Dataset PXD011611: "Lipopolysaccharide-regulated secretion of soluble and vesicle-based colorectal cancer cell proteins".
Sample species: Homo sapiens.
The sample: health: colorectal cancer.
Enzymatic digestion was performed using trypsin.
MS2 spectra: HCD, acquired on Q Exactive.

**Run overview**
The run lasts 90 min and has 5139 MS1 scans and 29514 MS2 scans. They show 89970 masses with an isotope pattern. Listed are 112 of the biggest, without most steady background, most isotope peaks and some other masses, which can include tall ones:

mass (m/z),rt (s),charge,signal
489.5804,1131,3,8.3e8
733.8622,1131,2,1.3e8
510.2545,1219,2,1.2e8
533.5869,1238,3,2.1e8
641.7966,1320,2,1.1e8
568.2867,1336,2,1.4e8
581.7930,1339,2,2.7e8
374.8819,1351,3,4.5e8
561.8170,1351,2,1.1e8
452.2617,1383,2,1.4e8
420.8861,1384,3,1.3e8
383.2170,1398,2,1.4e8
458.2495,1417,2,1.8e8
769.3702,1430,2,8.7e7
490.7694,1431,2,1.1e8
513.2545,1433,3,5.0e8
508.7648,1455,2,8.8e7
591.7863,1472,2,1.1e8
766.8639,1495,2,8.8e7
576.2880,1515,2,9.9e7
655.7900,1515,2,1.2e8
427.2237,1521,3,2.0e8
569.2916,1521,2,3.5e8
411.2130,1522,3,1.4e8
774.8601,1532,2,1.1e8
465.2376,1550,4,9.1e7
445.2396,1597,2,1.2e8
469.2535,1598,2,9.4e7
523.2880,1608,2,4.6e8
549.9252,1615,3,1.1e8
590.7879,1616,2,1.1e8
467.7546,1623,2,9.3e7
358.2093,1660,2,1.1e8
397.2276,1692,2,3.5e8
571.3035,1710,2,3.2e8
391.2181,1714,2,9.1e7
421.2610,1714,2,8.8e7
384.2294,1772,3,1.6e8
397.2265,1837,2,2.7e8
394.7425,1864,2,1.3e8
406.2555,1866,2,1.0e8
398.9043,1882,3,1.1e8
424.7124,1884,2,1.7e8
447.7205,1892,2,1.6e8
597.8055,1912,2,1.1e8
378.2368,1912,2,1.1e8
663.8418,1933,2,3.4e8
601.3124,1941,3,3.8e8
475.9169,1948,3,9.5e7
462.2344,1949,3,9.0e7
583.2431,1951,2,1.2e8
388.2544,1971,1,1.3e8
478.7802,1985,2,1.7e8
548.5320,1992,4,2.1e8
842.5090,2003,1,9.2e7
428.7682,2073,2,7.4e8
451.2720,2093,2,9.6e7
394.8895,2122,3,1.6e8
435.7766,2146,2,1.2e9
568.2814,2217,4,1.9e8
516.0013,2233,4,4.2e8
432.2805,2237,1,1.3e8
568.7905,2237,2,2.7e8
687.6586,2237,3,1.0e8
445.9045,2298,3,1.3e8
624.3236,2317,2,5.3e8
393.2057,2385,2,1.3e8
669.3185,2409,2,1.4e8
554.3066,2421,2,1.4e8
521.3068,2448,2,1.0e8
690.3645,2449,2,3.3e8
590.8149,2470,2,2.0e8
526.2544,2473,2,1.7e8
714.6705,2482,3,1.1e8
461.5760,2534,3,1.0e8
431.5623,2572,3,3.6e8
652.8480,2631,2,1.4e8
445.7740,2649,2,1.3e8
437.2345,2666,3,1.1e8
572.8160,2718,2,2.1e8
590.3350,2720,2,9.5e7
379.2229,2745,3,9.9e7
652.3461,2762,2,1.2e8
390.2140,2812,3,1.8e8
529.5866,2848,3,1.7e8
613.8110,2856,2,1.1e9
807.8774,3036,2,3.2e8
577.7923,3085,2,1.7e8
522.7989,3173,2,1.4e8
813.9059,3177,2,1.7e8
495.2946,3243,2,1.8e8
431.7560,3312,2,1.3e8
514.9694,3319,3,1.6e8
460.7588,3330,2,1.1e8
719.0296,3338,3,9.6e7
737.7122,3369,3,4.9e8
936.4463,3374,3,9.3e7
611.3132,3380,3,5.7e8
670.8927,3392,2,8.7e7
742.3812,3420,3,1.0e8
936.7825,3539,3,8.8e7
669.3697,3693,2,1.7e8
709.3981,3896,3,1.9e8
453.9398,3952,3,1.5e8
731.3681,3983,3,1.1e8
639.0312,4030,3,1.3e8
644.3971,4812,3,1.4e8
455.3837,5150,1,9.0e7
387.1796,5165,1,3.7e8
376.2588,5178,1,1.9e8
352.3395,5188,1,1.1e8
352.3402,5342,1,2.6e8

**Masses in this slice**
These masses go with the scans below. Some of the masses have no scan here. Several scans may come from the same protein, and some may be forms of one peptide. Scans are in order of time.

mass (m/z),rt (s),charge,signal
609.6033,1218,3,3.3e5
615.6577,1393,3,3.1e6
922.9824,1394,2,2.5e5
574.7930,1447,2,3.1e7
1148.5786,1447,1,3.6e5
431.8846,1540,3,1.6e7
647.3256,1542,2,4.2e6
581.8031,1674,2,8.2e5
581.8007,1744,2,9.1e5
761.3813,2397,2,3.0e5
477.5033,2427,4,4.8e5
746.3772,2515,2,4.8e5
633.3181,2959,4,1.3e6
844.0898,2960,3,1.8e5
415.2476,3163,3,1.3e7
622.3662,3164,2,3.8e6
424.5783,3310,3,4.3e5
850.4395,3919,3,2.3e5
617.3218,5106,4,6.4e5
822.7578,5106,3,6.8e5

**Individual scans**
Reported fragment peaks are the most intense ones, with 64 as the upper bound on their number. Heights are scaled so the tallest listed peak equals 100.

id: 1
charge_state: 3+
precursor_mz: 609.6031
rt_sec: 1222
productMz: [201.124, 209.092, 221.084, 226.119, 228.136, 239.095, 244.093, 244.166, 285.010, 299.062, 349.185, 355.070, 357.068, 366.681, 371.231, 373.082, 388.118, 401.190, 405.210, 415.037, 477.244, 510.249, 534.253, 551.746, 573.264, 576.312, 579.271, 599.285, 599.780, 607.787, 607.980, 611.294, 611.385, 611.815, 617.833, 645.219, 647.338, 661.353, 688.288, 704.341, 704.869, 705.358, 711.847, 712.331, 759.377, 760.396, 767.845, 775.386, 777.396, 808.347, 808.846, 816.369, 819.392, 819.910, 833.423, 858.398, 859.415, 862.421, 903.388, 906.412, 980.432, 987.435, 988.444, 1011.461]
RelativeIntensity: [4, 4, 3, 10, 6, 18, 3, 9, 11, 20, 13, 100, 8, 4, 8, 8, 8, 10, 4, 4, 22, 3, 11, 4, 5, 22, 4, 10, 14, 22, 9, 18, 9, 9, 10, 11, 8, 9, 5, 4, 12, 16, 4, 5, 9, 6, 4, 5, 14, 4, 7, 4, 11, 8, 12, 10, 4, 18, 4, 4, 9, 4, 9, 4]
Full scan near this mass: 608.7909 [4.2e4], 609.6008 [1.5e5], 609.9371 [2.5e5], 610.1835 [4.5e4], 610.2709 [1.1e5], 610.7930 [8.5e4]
Interpreted peaks:
ion	m/z
b2-NH3	226.12
y3-NH3	371.23
b5	573.26
b6	688.29
y6	777.40
b8	903.39
y8	1011.46
Suggested sequence: NKSNEDQSM[+15.9949]GNW[+31.9898]QIK, tentative, 40%

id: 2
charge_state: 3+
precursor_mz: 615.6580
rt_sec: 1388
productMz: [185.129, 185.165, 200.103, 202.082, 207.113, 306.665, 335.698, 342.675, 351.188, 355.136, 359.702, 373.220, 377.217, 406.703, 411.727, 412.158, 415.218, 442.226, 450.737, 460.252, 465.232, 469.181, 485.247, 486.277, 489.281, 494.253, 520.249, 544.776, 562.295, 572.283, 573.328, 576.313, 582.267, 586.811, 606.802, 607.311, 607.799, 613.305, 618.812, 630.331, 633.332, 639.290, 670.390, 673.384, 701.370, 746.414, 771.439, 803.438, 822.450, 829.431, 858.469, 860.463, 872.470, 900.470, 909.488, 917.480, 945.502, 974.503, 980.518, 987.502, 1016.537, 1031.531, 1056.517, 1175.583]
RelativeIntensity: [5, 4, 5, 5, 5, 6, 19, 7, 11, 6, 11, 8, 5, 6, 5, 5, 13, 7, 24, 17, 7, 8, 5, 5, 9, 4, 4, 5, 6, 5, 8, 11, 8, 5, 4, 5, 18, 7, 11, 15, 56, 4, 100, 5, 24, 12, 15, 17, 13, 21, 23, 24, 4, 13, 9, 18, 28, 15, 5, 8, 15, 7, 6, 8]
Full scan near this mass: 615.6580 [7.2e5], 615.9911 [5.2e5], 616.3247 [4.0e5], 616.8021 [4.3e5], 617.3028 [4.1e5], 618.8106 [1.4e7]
Interpreted peaks:
ion	m/z
internal AQ	200.10
b6-H2O++	306.67
y6++	335.70
b7-NH3++	342.68
b7++	351.19
y3	373.22
y7-H2O++	377.22
b8-NH3++	406.70
b8++	415.22
b9-NH3++	442.23
b9++	450.74
y4	460.25
b10-H2O++	485.25
b4	486.28
b10++	494.25
b6-NH3	613.31
b6	630.33
y6	670.39
b7	701.37
y7	771.44
b8	829.43
y8	858.47
a9	872.47
b9	900.47
y9	945.50
b10	987.50
y10	1016.54
b11-H2O	1056.52
b12	1175.58
Suggested sequence: RATR[+0.9840]SGAQASSTPLSPTR, good, 85%

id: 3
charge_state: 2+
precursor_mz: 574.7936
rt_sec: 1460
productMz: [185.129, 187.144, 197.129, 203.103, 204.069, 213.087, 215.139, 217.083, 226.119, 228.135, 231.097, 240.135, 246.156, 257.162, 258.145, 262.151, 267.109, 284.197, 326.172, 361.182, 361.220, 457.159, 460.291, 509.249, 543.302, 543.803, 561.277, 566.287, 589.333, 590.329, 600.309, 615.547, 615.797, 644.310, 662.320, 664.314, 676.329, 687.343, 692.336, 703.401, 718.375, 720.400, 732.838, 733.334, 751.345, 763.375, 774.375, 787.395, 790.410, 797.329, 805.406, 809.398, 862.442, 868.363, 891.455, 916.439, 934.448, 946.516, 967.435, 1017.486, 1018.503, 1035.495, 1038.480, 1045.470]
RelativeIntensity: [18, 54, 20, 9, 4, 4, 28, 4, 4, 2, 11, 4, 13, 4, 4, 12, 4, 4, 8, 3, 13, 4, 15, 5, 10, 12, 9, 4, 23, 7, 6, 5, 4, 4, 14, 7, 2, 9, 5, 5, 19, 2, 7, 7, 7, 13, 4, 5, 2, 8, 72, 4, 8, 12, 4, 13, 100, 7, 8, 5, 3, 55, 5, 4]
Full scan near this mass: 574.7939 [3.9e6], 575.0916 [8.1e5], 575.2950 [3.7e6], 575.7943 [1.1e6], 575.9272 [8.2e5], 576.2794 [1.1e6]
Interpreted peaks:
ion	m/z
a2	187.14
b2-H2O	197.13
internal TE-CO	203.10
internal TE-H2O	213.09
b2	215.14
internal ES	217.08
internal TE	231.10
y2	262.15
b3-H2O	326.17
y3	361.22
y4	460.29
y9-H2O++	509.25
y5	589.33
y6	718.38
y7-H2O	787.40
y7	805.41
y8-H2O	916.44
y8	934.45
y9-H2O	1017.49
y9	1035.50
Suggested sequence: ITESEEVVSR, firm, 99%

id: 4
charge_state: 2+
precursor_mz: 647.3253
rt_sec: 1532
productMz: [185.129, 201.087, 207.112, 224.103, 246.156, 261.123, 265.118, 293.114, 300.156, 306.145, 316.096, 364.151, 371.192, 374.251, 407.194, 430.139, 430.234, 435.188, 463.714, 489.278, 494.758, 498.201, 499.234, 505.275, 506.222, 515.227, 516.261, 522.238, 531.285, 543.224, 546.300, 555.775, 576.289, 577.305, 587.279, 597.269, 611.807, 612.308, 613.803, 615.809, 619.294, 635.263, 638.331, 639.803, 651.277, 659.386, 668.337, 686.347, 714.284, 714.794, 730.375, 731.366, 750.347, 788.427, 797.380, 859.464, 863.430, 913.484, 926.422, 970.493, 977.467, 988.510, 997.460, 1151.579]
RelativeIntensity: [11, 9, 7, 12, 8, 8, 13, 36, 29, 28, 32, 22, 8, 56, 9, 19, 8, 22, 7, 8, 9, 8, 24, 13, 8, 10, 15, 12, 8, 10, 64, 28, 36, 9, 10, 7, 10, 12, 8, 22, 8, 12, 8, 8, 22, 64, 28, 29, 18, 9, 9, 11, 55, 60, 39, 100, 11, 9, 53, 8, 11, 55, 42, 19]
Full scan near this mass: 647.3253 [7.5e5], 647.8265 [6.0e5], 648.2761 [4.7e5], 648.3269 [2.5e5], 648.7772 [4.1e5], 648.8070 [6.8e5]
Interpreted peaks:
ion	m/z
internal EA	201.09
internal YE-CO	265.12
internal YE	293.11
internal ELG	300.16
b3	306.15
internal AYE	364.15
internal AELG	371.19
y3	374.25
a4	407.19
y8++	430.23
b4	435.19
y4	489.28
y9++	494.76
b5	506.22
y5	546.30
y10++	576.29
y11++	611.81
y11++ 13C	612.31
b6	635.26
y6	659.39
y7	788.43
y8	859.46
y9-H2O	970.49
y9	988.51
y10	1151.58
Suggested sequence: AAYEAELGDARK, firm, 99%

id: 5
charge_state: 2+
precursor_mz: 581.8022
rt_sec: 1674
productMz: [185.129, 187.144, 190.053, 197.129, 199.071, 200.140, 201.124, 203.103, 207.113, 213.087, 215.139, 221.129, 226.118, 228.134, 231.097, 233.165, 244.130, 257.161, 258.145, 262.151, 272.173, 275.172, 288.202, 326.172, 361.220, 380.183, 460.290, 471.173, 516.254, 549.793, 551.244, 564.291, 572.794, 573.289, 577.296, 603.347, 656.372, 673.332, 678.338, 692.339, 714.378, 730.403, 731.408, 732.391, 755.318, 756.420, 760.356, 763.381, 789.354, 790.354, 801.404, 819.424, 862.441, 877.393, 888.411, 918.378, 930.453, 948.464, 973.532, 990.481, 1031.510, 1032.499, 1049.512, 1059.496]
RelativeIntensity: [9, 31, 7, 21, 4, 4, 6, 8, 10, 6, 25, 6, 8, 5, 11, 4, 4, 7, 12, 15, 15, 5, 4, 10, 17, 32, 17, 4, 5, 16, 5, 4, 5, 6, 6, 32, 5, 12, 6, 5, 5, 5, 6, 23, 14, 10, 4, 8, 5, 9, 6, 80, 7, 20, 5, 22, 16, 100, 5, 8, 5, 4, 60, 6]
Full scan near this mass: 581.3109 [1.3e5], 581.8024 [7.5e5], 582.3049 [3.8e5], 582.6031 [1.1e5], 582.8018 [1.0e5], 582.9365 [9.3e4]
Against scan 3, the neutral mass is about 14.02 Da heavier. Recurring here: that scan's b2, y2, y3 and y4. Shifted by that mass: scan 3's y5 to 603.35, y6 to 732.39, y7 to 819.42, y8 to 948.46, y9 to 1049.51.
Interpreted peaks:
ion	m/z
a2	187.14
b2-H2O	197.13
internal TE-CO	203.10
internal TE-H2O	213.09
b2	215.14
internal TE	231.10
y2	262.15
b3-H2O	326.17
y3	361.22
y4	460.29
y9-H2O++	516.25
p-H2O++	572.79
p-NH3++	573.29
y5	603.35
y6-H2O	714.38
y6	732.39
y7	819.42
y8-H2O	930.45
y8	948.46
y9-H2O	1031.51
y9	1049.51
Suggested sequence: ITESEE[+14.0157]VVSR, good, 90%

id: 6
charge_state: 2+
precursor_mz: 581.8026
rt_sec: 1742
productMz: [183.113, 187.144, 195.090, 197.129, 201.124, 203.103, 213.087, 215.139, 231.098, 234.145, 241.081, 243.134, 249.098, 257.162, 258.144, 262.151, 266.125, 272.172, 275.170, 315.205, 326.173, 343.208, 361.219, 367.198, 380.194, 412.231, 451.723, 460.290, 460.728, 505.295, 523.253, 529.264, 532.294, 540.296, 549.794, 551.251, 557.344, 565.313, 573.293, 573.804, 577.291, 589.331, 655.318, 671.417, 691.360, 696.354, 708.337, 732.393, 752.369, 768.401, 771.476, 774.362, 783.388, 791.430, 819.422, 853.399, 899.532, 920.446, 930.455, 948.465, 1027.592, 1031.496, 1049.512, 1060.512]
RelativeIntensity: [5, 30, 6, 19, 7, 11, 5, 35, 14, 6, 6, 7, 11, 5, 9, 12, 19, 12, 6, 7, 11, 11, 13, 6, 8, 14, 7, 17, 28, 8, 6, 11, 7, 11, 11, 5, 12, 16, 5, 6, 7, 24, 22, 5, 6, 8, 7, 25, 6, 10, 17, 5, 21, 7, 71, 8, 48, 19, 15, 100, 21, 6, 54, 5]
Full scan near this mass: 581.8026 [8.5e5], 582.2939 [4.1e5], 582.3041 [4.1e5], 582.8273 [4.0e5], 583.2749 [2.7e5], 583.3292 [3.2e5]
Same precursor as scan 5. A modification may sit on another residue here, which would move the fragments between the two sites. The peaks in common include scan 5's b2, y2, y3, y4, y6, y7, y8 and y9.
Interpreted peaks:
ion	m/z
a2	187.14
b2-H2O	197.13
internal TE-CO	203.10
internal TE-H2O	213.09
b2	215.14
internal TE	231.10
y2	262.15
b3-H2O	326.17
y3-H2O	343.21
y3	361.22
y4	460.29
p-NH3++	573.29
y5	589.33
y6	732.39
y7	819.42
y8-H2O	930.46
y8	948.47
y9-H2O	1031.50
y9	1049.51
Suggested sequence: ITESE[+14.0157]EVVSR, good, 90%

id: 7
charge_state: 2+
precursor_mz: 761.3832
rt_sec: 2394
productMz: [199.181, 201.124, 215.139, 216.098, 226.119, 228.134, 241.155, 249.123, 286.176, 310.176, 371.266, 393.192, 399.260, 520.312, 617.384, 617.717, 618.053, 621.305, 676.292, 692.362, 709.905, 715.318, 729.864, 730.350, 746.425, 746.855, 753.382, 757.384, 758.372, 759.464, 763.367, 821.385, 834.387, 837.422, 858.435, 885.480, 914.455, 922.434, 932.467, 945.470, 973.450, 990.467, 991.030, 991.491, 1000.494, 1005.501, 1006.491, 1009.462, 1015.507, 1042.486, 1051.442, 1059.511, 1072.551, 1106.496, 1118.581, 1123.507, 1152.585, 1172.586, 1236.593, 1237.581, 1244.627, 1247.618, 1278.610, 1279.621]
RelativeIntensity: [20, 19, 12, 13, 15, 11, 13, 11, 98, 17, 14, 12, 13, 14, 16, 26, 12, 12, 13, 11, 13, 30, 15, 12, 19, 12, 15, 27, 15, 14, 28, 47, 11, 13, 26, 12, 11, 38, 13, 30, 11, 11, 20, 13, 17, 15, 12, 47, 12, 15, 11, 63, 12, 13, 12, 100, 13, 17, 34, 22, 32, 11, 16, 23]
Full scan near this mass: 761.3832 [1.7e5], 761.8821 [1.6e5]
Interpreted peaks:
ion	m/z
b3	286.18
a4	371.27
y3	393.19
b4	399.26
y5	621.31
y7-CH4SO	757.38
y7	821.39
y8-CH4SO	858.44
y8	922.43
y9-CH4SO	945.47
y9	1009.46
y10-CH4SO	1059.51
y10	1123.51
y11-CH4SO	1172.59
y11	1236.59
Suggested sequence: TALINSTGE[+14.0157]EVAM[+15.9949]R, good, 85%

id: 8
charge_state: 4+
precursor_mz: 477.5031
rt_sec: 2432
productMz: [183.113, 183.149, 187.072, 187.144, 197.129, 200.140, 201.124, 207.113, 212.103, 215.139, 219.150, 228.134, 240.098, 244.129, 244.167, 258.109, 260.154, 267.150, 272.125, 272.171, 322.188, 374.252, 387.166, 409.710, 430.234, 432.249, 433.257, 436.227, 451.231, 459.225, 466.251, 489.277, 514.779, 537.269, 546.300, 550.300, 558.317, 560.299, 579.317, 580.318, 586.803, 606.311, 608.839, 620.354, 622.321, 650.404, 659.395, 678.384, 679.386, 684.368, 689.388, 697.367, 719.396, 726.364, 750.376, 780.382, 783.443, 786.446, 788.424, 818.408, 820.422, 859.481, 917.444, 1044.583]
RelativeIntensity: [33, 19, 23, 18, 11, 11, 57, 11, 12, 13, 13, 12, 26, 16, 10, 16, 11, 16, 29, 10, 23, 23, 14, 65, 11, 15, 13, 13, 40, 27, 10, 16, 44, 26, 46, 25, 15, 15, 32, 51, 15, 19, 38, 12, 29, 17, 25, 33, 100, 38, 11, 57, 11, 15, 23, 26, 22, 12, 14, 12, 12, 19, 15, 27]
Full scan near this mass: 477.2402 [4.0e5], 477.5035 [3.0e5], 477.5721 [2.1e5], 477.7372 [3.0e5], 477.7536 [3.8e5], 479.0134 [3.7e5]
Relative to scan 4, this peptide measures about 613.35 Da heavier. Shared peaks include scan 4's y3, y4, y5, y6, y7 and y8++.
Interpreted peaks:
ion	m/z
a2	201.12
y3	374.25
y8++	430.23
y4	489.28
y5	546.30
y16+++	560.30
y6	659.40
y7	788.42
Suggested sequence: EVSGIKAAYEAELGDARK, good, 90%

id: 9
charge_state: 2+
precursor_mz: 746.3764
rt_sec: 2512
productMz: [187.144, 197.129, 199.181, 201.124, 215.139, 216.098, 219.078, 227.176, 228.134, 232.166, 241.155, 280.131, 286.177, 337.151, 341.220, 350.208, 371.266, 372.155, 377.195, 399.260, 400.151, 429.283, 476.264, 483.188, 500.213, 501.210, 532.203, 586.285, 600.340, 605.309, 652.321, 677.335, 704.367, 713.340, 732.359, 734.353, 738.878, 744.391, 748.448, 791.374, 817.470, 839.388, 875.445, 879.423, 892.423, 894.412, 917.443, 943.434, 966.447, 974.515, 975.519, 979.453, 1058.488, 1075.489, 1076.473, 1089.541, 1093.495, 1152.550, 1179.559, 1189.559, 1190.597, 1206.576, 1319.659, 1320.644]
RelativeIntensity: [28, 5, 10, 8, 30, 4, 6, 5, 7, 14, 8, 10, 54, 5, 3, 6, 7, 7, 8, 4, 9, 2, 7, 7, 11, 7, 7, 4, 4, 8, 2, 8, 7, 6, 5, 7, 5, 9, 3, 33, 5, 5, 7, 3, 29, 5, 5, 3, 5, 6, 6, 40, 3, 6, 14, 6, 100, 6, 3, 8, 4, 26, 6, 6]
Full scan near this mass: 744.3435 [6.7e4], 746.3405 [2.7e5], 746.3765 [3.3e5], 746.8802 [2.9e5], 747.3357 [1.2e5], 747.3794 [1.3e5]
Compared with scan 7, the neutral mass is about 30.01 Da lighter. The peaks in common include scan 7's b3 and b4. Moved by the same mass: that scan's y7 to 791.37, y8 to 892.42, y9 to 979.45, y10 to 1093.50, y11 to 1206.58.
Interpreted peaks:
ion	m/z
internal LI-CO	199.18
internal LI	227.18
internal IN	228.13
b3	286.18
internal LIN	341.22
a4	371.27
y3	377.20
b4	399.26
y4	476.26
b6	600.34
y5	605.31
y6	734.35
y7	791.37
y8	892.42
y9	979.45
y10-H2O	1075.49
y10-NH3	1076.47
y10	1093.50
y11-NH3	1189.56
y11	1206.58
y12	1319.66
Suggested sequence: TALINSTGEEVAMR, firm, 99%

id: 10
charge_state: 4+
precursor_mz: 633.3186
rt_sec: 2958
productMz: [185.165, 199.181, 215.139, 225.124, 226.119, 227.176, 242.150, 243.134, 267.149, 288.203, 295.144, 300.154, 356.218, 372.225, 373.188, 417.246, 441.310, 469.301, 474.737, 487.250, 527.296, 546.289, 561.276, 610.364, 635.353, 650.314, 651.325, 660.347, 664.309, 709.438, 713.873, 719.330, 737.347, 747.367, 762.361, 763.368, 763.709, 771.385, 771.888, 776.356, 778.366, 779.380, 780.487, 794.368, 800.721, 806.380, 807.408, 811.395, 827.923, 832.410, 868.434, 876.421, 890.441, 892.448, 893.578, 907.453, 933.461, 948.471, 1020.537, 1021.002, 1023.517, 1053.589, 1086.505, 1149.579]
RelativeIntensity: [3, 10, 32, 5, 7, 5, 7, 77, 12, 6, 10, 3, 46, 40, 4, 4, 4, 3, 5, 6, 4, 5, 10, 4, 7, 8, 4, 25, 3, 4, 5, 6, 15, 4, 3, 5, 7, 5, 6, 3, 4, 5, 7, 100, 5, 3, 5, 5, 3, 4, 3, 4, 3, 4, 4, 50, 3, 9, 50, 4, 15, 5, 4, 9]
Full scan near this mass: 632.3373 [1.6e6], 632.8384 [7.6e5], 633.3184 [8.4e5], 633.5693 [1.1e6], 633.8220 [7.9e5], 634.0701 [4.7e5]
Interpreted peaks:
ion	m/z
b2-NH3	225.12
b2	242.15
y2	288.20
y3	417.25
y4	546.29
y11++	713.87
b6	747.37
y18+++	763.71
y12++	771.39
y12++ 13C	771.89
y6-H2O	778.37
y19+++	806.38
b13++	811.40
y13++	827.92
b7	876.42
y14++	892.45
y15-NH3++	948.47
y16++	1021.00
y8	1023.52
b9-H2O	1086.51
Suggested sequence: LQTM[+15.9949]KEELDFQKNIYSEELR, good, 90%
Likely also present: IELLGSYDPQK, 2+, precursor 631.84. Ions: b2 243.13, b3 356.22, y3 372.23, b4 469.30, y4 487.25, y5 650.31, y6 737.35, y7 794.37, y8 907.45, y9 1020.54, y10 1149.58

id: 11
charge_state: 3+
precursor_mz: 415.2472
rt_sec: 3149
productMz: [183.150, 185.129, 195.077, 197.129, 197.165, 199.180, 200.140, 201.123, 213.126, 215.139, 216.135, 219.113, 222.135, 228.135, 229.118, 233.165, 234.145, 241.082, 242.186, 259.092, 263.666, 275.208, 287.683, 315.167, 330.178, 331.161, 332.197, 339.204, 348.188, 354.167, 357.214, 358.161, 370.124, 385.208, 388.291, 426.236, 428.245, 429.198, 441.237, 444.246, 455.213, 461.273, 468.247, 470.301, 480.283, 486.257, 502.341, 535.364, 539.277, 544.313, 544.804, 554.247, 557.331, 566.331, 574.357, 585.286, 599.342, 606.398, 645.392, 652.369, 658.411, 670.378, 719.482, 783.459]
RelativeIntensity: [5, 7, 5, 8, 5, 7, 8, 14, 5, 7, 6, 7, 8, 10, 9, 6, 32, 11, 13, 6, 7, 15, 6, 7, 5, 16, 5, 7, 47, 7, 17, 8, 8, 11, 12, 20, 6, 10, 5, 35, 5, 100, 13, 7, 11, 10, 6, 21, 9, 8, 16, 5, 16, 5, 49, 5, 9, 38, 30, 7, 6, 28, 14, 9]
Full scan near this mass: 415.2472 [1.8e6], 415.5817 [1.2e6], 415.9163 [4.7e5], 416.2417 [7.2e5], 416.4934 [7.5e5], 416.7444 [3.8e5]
Interpreted peaks:
ion	m/z
internal AL	185.13
internal LN-CO	200.14
internal DL-CO	201.12
y2-H2O	216.14
y4-H2O++	222.14
internal LN	228.14
internal DL	229.12
y2	234.15
b2	242.19
y5++	287.68
internal LNS	315.17
y3-H2O	330.18
y3-NH3	331.16
b3-H2O	339.20
y3	348.19
b3	357.21
internal DLE	358.16
internal DLEA	429.20
y4-NH3	444.25
y4	461.27
b4	470.30
internal KDLE	486.26
y5-NH3	557.33
y5	574.36
b5	599.34
y6	645.39
b6-H2O	652.37
b6	670.38
b7	783.46
Suggested sequence: LKDLEALLNSK, firm, 99%
Likely also present: KVESLQEEIAFLKK, 4+, precursor 416.24. Ions: y2 275.21, y3 388.29, y4 535.36, y5 606.40, y6 719.48

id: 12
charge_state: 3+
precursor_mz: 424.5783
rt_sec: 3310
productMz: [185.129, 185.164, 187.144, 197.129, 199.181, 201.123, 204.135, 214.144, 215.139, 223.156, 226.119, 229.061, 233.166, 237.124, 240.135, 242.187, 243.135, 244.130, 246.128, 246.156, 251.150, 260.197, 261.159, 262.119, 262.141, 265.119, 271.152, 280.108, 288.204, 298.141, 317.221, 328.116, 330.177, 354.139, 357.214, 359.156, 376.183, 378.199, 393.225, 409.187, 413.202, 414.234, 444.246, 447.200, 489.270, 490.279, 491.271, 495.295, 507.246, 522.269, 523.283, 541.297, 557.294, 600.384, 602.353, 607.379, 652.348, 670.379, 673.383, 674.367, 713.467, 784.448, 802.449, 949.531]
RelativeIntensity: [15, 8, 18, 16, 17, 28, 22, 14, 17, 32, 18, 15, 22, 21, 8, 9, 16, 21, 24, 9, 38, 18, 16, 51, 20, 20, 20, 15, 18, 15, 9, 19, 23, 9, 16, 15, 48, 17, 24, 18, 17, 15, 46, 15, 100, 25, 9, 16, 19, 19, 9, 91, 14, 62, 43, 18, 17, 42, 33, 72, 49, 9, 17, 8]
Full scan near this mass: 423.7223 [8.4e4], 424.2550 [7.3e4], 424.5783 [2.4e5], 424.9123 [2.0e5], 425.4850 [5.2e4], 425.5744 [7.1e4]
Relative to scan 11, this peptide measures about 27.99 Da heavier. Recurring here: that scan's b2, b3 and b6. Shifted by that mass: scan 11's y2 to 262.14, y3 to 376.18, y4 to 489.27, y5 to 602.35, y6 to 673.38.
Interpreted peaks:
ion	m/z
b2	242.19
y2-H2O	244.13
y2	262.14
b3	357.21
y3-NH3	359.16
y3	376.18
y4	489.27
y5	602.35
b6	670.38
y6	673.38
Suggested sequence: LKDLEALLNS[+27.9949]K, good, 90%

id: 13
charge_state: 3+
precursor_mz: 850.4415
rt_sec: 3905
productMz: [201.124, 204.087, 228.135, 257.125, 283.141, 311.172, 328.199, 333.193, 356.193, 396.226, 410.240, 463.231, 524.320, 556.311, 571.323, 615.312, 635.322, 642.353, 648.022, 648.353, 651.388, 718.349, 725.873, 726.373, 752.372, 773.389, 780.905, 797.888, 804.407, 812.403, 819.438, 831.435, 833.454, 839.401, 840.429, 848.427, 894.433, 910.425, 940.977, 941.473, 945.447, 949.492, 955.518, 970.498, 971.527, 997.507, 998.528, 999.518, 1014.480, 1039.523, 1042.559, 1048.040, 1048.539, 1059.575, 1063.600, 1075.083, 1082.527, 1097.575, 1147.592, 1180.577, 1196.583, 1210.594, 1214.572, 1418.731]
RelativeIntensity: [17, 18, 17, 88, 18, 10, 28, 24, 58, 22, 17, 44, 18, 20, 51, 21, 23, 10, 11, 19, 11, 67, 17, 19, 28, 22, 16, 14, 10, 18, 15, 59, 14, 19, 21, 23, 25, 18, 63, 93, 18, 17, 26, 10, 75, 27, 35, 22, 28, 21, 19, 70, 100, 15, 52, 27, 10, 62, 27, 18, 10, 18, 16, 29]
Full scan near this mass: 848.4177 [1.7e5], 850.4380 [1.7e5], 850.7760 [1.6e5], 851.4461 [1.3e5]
Interpreted peaks:
ion	m/z
b3	257.13
a4	328.20
y2	333.19
b4	356.19
b6	556.31
y5-H2O	642.35
b7-H2O	651.39
b17++	797.89
y16++	804.41
y18++	940.98
y18++ 13C	941.47
y8	955.52
y19++	997.51
y20-NH3++	1039.52
y9	1042.56
y20++	1048.04
y20++ 13C	1048.54
y21++	1097.58
Suggested sequence: AGQVVTIW[+15.9949]AAGAGATHSPPTDLVWK, speculative, 30%

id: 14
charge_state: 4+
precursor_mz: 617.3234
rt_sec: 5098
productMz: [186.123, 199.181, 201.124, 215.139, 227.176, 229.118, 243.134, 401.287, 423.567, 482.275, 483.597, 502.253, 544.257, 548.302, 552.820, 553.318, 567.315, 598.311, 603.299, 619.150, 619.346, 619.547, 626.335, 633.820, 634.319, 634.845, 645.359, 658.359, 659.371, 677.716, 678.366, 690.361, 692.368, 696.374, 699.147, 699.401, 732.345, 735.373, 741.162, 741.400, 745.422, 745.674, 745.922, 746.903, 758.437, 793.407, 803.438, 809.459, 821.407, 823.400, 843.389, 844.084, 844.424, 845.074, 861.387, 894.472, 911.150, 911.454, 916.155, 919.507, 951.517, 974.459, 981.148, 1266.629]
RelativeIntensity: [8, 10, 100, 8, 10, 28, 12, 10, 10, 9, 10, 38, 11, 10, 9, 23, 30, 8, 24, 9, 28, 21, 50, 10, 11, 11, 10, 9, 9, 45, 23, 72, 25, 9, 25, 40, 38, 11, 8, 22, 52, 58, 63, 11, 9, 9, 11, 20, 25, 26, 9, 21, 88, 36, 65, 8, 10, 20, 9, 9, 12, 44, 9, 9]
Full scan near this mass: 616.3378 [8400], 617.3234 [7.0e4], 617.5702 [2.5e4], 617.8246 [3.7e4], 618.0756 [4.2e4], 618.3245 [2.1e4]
Interpreted peaks:
ion	m/z
y4	502.25
b9++	552.82
y5	603.30
b10++	626.34
b11++	690.36
y6	732.35
b12++	746.90
b13++	803.44
y7-H2O	843.39
y7	861.39
y8	974.46
Suggested sequence: IC[+57.0215]KPLHELIM[+15.9949]QLLEETPEEK, good, 90%

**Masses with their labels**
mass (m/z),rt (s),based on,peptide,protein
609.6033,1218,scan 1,NKSNEDQSM[+15.9949]GNW[+31.9898]QIK (only a guess),"LMNA, if the peptide is right"
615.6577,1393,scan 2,RATR[+0.9840]SGAQASSTPLSPTR,LMNA
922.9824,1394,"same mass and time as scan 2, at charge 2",RATR[+0.9840]SGAQASSTPLSPTR,LMNA
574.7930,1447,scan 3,ITESEEVVSR,LMNA
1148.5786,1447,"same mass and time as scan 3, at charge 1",ITESEEVVSR,LMNA
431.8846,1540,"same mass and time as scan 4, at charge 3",AAYEAELGDARK,LMNA
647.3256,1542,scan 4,AAYEAELGDARK,LMNA
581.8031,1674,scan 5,ITESEE[+14.0157]VVSR,LMNA
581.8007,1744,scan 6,ITESE[+14.0157]EVVSR,LMNA
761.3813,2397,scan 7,TALINSTGE[+14.0157]EVAM[+15.9949]R,LMNA
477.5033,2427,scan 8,EVSGIKAAYEAELGDARK,LMNA
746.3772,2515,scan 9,TALINSTGEEVAMR,LMNA
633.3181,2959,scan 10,LQTM[+15.9949]KEELDFQKNIYSEELR,LMNA
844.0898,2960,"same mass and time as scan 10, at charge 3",LQTM[+15.9949]KEELDFQKNIYSEELR,LMNA
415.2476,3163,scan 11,LKDLEALLNSK,LMNA
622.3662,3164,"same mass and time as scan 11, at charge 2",LKDLEALLNSK,LMNA
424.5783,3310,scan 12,LKDLEALLNS[+27.9949]K,LMNA
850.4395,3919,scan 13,AGQVVTIW[+15.9949]AAGAGATHSPPTDLVWK (only a guess),"LMNA, if the peptide is right"
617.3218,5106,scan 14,IC[+57.0215]KPLHELIM[+15.9949]QLLEETPEEK,PAFAH1B2
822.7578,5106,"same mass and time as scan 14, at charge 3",IC[+57.0215]KPLHELIM[+15.9949]QLLEETPEEK,PAFAH1B2

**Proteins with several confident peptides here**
- Scans 2, 3, 4, 5, 6, 7, 8, 9, 10, 11 and 12: 7 peptides of Prelamin-A/C (LMNA, P02545). These scans cover residues 8-25, 63-90, 134-144, 197-216 and 528-541 of its 664 residues. Scans 1 and 13 may belong here too.